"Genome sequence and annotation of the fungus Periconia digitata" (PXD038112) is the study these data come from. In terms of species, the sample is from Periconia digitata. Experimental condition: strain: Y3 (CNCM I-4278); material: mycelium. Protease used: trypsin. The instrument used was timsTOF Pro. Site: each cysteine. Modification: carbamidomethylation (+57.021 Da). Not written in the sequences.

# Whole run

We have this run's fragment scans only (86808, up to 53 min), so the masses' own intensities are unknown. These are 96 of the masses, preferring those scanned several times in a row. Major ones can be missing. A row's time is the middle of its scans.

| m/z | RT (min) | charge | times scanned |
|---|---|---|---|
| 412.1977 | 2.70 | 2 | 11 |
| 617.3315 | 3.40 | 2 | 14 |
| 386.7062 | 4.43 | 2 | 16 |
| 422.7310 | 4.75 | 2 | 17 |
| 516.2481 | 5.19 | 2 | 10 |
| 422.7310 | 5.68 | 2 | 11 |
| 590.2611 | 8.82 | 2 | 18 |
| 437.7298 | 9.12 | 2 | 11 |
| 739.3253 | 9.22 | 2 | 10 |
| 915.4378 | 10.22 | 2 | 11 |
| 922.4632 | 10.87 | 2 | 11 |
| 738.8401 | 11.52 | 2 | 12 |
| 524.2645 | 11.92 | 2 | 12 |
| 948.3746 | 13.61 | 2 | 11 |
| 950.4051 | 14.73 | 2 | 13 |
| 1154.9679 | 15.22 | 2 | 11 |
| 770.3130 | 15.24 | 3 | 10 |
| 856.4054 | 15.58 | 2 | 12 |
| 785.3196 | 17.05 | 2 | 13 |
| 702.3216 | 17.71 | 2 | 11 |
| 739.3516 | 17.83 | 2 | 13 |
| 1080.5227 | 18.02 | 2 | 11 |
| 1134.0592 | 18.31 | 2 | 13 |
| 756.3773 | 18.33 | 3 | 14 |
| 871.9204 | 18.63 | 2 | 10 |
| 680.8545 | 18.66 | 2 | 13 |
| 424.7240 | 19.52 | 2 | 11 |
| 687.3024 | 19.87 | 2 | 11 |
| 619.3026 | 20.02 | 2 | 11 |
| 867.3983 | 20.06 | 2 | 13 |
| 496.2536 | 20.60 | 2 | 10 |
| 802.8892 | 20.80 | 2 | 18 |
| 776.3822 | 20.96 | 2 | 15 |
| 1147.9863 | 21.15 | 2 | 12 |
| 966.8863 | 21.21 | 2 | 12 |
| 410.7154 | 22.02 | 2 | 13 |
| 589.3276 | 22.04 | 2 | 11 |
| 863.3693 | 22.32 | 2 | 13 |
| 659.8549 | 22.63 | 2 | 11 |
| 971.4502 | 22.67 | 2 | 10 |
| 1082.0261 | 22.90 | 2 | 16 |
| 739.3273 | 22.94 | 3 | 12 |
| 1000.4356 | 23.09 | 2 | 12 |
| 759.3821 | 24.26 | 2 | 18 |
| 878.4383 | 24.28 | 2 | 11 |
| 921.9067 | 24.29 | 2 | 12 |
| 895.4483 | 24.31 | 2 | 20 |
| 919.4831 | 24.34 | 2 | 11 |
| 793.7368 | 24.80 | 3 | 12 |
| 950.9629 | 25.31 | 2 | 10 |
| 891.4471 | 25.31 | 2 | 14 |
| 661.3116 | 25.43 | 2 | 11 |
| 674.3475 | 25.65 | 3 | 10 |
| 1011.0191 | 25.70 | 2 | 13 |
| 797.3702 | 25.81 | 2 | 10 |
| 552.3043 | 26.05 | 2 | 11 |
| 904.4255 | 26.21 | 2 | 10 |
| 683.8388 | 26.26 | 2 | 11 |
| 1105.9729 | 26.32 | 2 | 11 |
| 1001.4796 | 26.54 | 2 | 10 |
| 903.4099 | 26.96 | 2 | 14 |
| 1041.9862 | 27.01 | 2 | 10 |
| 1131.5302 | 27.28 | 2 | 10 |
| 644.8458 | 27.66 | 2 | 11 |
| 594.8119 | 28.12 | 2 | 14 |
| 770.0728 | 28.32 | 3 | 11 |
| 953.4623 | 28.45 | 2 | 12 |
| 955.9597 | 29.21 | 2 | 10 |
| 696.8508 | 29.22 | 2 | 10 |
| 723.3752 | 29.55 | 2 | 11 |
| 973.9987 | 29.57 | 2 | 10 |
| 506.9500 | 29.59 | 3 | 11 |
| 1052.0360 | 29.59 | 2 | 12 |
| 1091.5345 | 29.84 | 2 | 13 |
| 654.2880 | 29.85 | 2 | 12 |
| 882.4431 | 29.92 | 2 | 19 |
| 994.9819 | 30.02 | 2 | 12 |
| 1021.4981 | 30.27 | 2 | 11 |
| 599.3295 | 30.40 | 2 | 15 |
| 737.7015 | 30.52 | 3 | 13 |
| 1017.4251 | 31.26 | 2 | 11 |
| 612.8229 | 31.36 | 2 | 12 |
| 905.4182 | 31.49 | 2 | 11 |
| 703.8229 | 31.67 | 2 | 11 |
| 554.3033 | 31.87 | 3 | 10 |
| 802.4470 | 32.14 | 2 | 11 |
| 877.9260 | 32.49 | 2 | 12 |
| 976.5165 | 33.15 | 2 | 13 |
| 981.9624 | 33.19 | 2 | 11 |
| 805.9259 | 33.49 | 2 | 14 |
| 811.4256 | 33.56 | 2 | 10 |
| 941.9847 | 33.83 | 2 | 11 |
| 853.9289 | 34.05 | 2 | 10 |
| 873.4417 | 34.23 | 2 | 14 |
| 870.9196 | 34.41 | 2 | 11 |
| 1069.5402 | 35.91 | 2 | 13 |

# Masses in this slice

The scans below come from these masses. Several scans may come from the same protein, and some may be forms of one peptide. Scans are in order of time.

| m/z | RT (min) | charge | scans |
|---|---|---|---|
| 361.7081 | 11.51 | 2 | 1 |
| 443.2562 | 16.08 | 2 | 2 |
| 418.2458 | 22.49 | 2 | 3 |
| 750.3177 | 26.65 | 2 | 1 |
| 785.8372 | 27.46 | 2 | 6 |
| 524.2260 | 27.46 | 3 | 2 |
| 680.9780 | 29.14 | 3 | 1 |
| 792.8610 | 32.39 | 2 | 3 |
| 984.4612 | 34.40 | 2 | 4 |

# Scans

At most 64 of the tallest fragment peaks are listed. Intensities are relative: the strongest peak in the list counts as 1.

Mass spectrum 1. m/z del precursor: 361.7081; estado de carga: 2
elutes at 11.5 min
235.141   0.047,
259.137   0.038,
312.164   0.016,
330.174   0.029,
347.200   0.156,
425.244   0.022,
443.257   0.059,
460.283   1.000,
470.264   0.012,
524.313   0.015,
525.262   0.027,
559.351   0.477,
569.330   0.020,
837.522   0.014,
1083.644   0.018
Ranking: no reliable match

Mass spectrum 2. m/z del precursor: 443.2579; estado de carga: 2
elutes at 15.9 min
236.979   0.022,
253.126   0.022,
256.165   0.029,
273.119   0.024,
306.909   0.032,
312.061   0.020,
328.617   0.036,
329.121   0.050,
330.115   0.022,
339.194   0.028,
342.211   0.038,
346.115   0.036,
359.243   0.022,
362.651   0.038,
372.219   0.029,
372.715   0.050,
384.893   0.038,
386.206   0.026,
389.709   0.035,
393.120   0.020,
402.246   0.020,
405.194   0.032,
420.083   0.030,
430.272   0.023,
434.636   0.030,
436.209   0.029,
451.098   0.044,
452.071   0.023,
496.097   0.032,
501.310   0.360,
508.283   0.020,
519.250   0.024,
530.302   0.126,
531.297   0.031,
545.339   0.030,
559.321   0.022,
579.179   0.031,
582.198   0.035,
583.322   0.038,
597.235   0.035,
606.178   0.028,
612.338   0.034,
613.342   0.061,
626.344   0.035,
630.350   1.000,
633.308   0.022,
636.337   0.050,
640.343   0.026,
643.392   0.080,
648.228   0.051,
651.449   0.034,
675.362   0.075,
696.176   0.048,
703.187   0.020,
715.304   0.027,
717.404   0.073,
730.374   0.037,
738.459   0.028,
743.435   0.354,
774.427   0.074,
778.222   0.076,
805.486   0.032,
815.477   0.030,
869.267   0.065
Ranking: {"AAIEAAIAR": "85%"}
From: Uncharacterized protein (PDIGIT_LOCUS6719, A0A9W4UEZ0)
Fragment assignments: 359.243 -> y3 | 430.272 -> y4 | 501.310 -> y5 | 630.350 -> y6 | 743.435 -> y7 | 372.219 -> y7 2+ | 256.165 -> b3 | 342.211 -> y3-NH3 | 612.338 -> y6-H2O

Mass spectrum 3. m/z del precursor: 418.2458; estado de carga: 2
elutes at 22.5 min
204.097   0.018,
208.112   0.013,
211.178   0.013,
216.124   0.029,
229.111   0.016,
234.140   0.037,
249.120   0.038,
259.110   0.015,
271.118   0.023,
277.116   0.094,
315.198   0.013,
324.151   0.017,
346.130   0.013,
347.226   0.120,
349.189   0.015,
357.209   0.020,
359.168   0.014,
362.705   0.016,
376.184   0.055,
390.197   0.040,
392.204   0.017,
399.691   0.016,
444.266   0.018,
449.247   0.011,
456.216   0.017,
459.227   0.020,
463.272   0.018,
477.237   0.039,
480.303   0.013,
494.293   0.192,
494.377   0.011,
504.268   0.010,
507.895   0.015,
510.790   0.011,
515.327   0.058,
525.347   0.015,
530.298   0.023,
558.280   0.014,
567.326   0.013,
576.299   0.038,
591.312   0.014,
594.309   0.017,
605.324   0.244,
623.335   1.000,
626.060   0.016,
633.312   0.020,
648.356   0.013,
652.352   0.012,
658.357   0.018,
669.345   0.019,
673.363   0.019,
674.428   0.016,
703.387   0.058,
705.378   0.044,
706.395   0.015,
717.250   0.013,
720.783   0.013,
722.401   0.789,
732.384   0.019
Ranking: {"LVEFISK": "75%"}
From: Ubiquitin-activating enzyme E1 1 (PDIGIT_LOCUS1867, A0A9W4U4U1), if the peptide is right
Fragment assignments: 347.226 -> y3 | 494.293 -> y4 | 623.335 -> y5 | 722.401 -> y6 | 605.324 -> y5-H2O | 705.378 -> y6-NH3 | 259.110 -> int EF-H2O | 277.116 -> int EF | 376.184 -> int VEF | 477.237 -> int EFIS

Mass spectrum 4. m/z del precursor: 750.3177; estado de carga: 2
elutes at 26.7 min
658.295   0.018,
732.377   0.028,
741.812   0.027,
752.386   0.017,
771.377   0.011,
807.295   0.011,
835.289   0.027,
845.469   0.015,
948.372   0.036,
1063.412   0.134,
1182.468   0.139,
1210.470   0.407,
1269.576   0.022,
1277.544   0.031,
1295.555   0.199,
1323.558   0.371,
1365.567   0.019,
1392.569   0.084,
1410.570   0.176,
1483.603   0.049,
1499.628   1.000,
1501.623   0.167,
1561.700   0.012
Ranking: {"DDDTNHHIDFISA": "99%"}
From: Ubiquitin-activating enzyme E1 1 (PDIGIT_LOCUS1867, A0A9W4U4U1)
Fragment assignments: 1269.576 -> y11 | 835.289 -> b7 | 948.372 -> b8 | 1063.412 -> b9 | 1210.470 -> b10 | 1323.558 -> b11 | 1410.570 -> b12 | 1392.569 -> b12-H2O | 807.295 -> a7 | 1182.468 -> a10 | 1295.555 -> a11 | 741.812 -> prec-NH3 2+ | 1499.628 -> prec

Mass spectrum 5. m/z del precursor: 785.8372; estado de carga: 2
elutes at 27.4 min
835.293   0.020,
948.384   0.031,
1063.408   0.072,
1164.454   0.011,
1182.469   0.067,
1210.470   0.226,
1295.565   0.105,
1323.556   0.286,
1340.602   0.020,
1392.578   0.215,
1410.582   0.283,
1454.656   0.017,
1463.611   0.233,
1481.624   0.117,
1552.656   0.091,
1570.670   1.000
Relative to scan 4, this peptide measures about 71.04 Da heavier. Recurring here: scan 4's b7, b8, b9, b10, b11 and b12. Shifted by that mass: scan 4's y11 to 1340.602 (y12 here).
Ranking: {"DDDTNHHIDFISAA": "99%"}
From: Ubiquitin-activating enzyme E1 1 (PDIGIT_LOCUS1867, A0A9W4U4U1)
Fragment assignments: 1340.602 -> y12 | 835.293 -> b7 | 948.384 -> b8 | 1063.408 -> b9 | 1210.470 -> b10 | 1323.556 -> b11 | 1410.582 -> b12 | 1481.624 -> b13 | 1392.578 -> b12-H2O | 1463.611 -> b13-H2O | 1182.469 -> a10 | 1295.565 -> a11 | 1570.670 -> prec

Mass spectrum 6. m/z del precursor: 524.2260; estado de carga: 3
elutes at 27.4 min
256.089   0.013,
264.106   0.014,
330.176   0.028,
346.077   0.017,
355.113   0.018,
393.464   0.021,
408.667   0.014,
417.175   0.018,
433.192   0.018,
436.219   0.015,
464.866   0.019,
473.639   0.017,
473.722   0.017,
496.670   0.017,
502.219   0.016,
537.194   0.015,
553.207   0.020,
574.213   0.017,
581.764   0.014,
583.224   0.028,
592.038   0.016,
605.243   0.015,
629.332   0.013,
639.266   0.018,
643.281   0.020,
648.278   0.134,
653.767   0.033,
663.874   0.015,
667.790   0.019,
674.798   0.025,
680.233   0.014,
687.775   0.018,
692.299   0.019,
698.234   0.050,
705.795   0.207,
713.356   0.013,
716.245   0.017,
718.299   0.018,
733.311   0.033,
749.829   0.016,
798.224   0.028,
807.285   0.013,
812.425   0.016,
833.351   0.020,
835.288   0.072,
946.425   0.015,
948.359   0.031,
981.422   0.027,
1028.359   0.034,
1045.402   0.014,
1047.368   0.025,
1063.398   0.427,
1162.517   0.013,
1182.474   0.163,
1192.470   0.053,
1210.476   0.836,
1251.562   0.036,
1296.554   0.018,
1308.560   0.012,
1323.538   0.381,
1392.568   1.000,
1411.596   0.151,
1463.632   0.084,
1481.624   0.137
The same neutral mass as scan 5, in a different charge state and at about the same time. Recurring here: scan 5's b7, b9, b10, b11 and b13.
Ranking: {"DDDTNHHIDFISAA": "95%"}
From: Ubiquitin-activating enzyme E1 1 (PDIGIT_LOCUS1867, A0A9W4U4U1)
Fragment assignments: 698.234 -> b6 | 835.288 -> b7 | 948.359 -> b8 | 1063.398 -> b9 | 1210.476 -> b10 | 1323.538 -> b11 | 705.795 -> b12 2+ | 1481.624 -> b13 | 680.233 -> b6-H2O | 1045.402 -> b9-H2O | 1192.470 -> b10-H2O | 653.767 -> b11-NH3 2+ | 1392.568 -> b12-H2O | 1463.632 -> b13-H2O | 1182.474 -> a10

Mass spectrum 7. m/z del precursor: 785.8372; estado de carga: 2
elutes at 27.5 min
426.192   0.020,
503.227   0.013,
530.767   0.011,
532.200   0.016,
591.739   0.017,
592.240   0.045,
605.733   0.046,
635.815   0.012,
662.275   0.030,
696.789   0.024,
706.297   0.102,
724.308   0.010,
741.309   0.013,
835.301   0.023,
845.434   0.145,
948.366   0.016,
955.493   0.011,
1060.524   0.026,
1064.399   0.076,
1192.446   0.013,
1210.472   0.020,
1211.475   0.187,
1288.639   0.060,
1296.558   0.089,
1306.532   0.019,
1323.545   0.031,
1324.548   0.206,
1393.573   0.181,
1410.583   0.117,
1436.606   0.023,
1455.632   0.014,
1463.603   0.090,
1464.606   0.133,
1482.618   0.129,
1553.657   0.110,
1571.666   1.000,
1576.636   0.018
Same precursor as scan 5 and at about the same time. Recurring here: that scan's b8, b10, b11 and b12.
Ranking: {"DDDTNHHIDFISAA": "99%"}
From: Ubiquitin-activating enzyme E1 1 (PDIGIT_LOCUS1867, A0A9W4U4U1)
Fragment assignments: 1455.632 -> y13 | 948.366 -> b8 | 532.200 -> b9 2+ | 1210.472 -> b10 | 605.733 -> b10 2+ | 1323.545 -> b11 | 662.275 -> b11 2+ | 1410.583 -> b12 | 741.309 -> b13 2+ | 1192.446 -> b10-H2O | 1306.532 -> b11-NH3 | 696.789 -> b12-H2O 2+ | 1463.603 -> b13-H2O | 503.227 -> int HHID | 1464.606 -> b13-H2O isotope

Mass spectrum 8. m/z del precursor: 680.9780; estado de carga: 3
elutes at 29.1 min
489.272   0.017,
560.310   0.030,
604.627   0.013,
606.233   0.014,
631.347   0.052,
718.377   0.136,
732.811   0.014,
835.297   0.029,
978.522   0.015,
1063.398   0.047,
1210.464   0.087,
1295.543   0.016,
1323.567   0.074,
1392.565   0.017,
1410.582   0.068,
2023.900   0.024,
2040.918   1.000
Relative to scan 5, the neutral mass is about 470.25 Da heavier. The peaks in common include scan 5's b7, b9, b10 and b12.
Ranking: {"DDDTNHHIDFISAASNLR": "90%"}
From: Ubiquitin-activating enzyme E1 1 (PDIGIT_LOCUS1867, A0A9W4U4U1)
Fragment assignments: 489.272 -> y4 | 560.310 -> y5 | 631.347 -> y6 | 718.377 -> y7 | 978.522 -> y9 | 835.297 -> b7 | 1063.398 -> b9 | 1210.464 -> b10 | 1410.582 -> b12 | 1392.565 -> b12-H2O | 2040.918 -> prec

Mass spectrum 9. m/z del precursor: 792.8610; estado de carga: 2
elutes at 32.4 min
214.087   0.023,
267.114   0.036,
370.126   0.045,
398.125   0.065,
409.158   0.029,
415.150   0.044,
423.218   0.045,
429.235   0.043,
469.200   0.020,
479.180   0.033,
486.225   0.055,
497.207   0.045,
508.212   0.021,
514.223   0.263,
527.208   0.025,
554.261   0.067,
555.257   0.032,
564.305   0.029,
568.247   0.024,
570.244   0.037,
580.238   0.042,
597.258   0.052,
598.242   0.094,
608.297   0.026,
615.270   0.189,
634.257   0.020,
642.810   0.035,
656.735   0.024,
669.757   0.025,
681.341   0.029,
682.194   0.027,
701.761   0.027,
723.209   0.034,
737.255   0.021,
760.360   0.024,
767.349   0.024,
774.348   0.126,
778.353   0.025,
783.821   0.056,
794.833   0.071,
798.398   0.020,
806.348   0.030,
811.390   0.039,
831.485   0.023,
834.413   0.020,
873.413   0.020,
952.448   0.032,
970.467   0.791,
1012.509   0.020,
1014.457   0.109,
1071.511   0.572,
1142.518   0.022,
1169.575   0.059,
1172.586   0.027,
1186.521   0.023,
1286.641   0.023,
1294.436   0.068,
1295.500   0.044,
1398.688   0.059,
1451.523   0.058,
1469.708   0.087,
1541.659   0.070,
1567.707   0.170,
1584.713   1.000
Ranking: {"DAGGNVTPVGYMFEK": "99%"}
From: Uncharacterized protein (PDIGIT_LOCUS6719, A0A9W4UEZ0)
Fragment assignments: 423.218 -> y3 | 554.261 -> y4 | 774.348 -> y6 | 873.413 -> y7 | 970.467 -> y8 | 1071.511 -> y9 | 642.810 -> y11 2+ | 1469.708 -> y14 | 415.150 -> b5 | 514.223 -> b6 | 615.270 -> b7 | 811.390 -> b9 | 952.448 -> y8-H2O | 398.125 -> b5-NH3 | 597.258 -> b7-H2O | 598.242 -> b7-NH3 | 1014.457 -> b11-NH3 | 486.225 -> a6

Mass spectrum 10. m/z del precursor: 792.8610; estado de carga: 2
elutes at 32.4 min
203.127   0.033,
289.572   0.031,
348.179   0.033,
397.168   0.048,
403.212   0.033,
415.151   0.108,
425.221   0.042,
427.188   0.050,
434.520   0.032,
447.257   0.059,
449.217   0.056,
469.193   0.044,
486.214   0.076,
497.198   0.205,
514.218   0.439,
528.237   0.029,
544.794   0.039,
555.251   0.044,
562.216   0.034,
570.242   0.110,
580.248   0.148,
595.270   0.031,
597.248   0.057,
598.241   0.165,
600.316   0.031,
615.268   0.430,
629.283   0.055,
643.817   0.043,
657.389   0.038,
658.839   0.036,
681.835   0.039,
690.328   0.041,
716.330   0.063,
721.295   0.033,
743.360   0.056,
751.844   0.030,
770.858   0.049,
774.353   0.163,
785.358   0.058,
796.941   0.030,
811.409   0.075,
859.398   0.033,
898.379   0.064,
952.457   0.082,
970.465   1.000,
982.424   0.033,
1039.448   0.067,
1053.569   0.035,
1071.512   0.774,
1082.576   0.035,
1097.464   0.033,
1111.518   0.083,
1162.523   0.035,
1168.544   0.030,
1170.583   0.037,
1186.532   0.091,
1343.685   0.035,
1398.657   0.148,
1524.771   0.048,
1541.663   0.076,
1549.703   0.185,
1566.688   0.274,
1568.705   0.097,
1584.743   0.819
The same precursor as scan 9 and at about the same time. The peaks in common include that scan's b5, b6, b7, b9, y6, y8 and y9.
Ranking: {"DAGGNVTPVGYMFEK": "90%"}
From: Uncharacterized protein (PDIGIT_LOCUS6719, A0A9W4UEZ0)
Fragment assignments: 774.353 -> y6 | 970.465 -> y8 | 1071.512 -> y9 | 1170.583 -> y10 | 1398.657 -> y13 | 415.151 -> b5 | 514.218 -> b6 | 615.268 -> b7 | 811.409 -> b9 | 1162.523 -> b12 | 952.457 -> y8-H2O | 497.198 -> b6-NH3 | 597.248 -> b7-H2O | 598.241 -> b7-NH3

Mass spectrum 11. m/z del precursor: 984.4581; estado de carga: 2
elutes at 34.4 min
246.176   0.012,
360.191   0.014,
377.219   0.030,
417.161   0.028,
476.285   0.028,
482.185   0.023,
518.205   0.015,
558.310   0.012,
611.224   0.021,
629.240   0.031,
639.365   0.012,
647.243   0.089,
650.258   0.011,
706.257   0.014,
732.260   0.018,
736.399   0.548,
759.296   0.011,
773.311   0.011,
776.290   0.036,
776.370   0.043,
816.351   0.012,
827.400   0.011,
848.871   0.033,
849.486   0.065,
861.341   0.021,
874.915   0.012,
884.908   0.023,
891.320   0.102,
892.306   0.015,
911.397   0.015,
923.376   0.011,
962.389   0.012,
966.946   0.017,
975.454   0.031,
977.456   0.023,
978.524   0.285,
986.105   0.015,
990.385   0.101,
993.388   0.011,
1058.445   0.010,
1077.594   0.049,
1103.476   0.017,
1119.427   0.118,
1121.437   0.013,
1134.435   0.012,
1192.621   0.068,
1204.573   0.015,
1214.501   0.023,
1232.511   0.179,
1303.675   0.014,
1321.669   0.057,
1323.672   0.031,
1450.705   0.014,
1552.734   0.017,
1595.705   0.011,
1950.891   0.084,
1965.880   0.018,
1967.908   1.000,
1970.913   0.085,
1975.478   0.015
Ranking: {"AEDTTEEDVEIPYVMVK": "99%"}
From: Ubiquitin-activating enzyme E1 1 (PDIGIT_LOCUS1867, A0A9W4U4U1)
Fragment assignments: 246.176 -> y2 | 377.219 -> y3 | 476.285 -> y4 | 736.399 -> y6 | 849.486 -> y7 | 978.524 -> y8 | 1077.594 -> y9 | 1192.621 -> y10 | 1321.669 -> y11 | 1450.705 -> y12 | 776.370 -> y13 2+ | 417.161 -> b4 | 518.205 -> b5 | 647.243 -> b6 | 776.290 -> b7 | 891.320 -> b8 | 990.385 -> b9 | 1119.427 -> b10 | 1232.511 -> b11 | 360.191 -> y3-NH3 | 629.240 -> b6-H2O | 1214.501 -> b11-H2O | 962.389 -> a9 | 975.454 -> prec-H2O 2+ | 1967.908 -> prec

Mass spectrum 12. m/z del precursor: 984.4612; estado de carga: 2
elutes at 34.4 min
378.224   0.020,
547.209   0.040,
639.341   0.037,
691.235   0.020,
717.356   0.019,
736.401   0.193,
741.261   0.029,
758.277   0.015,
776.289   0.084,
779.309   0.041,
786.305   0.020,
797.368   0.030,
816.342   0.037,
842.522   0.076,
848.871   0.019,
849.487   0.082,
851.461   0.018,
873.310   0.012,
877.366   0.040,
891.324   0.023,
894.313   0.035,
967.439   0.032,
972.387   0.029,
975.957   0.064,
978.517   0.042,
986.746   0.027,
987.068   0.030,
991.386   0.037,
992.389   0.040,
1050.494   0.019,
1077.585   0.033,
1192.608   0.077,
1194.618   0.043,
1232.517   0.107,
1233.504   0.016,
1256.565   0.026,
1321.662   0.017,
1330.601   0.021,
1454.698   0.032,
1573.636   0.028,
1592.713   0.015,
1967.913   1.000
Same precursor as scan 11 and at about the same time. The peaks in common include scan 11's b8, b11, y6, y7, y8, y9, y10 and y11.
Ranking: {"AEDTTEEDVEIPYVMVK": "90%"}
From: Ubiquitin-activating enzyme E1 1 (PDIGIT_LOCUS1867, A0A9W4U4U1)
Fragment assignments: 639.341 -> y5 | 736.401 -> y6 | 849.487 -> y7 | 978.517 -> y8 | 1077.585 -> y9 | 1192.608 -> y10 | 1321.662 -> y11 | 776.289 -> b7 | 891.324 -> b8 | 1232.517 -> b11 | 717.356 -> y12-NH3 2+ | 758.277 -> b7-H2O | 873.310 -> b8-H2O | 972.387 -> b9-H2O | 975.957 -> prec-NH3 2+ | 1967.913 -> prec

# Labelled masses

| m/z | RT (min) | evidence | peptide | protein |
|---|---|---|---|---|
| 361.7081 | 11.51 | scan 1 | unknown | - |
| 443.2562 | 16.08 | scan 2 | AAIEAAIAR | Uncharacterized protein (A0A9W4UEZ0) |
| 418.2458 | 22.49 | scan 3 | LVEFISK (uncertain) | Ubiquitin-activating enzyme E1 1 (A0A9W4U4U1), if the peptide is right |
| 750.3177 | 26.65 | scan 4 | DDDTNHHIDFISA | Ubiquitin-activating enzyme E1 1 (A0A9W4U4U1) |
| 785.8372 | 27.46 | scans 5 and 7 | DDDTNHHIDFISAA | Ubiquitin-activating enzyme E1 1 (A0A9W4U4U1) |
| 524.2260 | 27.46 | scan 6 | DDDTNHHIDFISAA | Ubiquitin-activating enzyme E1 1 (A0A9W4U4U1) |
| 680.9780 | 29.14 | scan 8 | DDDTNHHIDFISAASNLR | Ubiquitin-activating enzyme E1 1 (A0A9W4U4U1) |
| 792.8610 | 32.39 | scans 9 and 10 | DAGGNVTPVGYMFEK | Uncharacterized protein (A0A9W4UEZ0) |
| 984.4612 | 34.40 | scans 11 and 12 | AEDTTEEDVEIPYVMVK | Ubiquitin-activating enzyme E1 1 (A0A9W4U4U1) |

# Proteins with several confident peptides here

- Scans 2, 9 and 10: 2 peptides of Uncharacterized protein (PDIGIT_LOCUS6719, A0A9W4UEZ0). These scans cover residues 102-110 and 158-172 of its 298 residues.
- Scans 4, 5, 6, 7, 8, 11 and 12: 4 peptides of Ubiquitin-activating enzyme E1 1 (PDIGIT_LOCUS1867, A0A9W4U4U1). These scans cover residues 831-848 and 1017-1033 of its 1036 residues. Scan 3 may belong here too.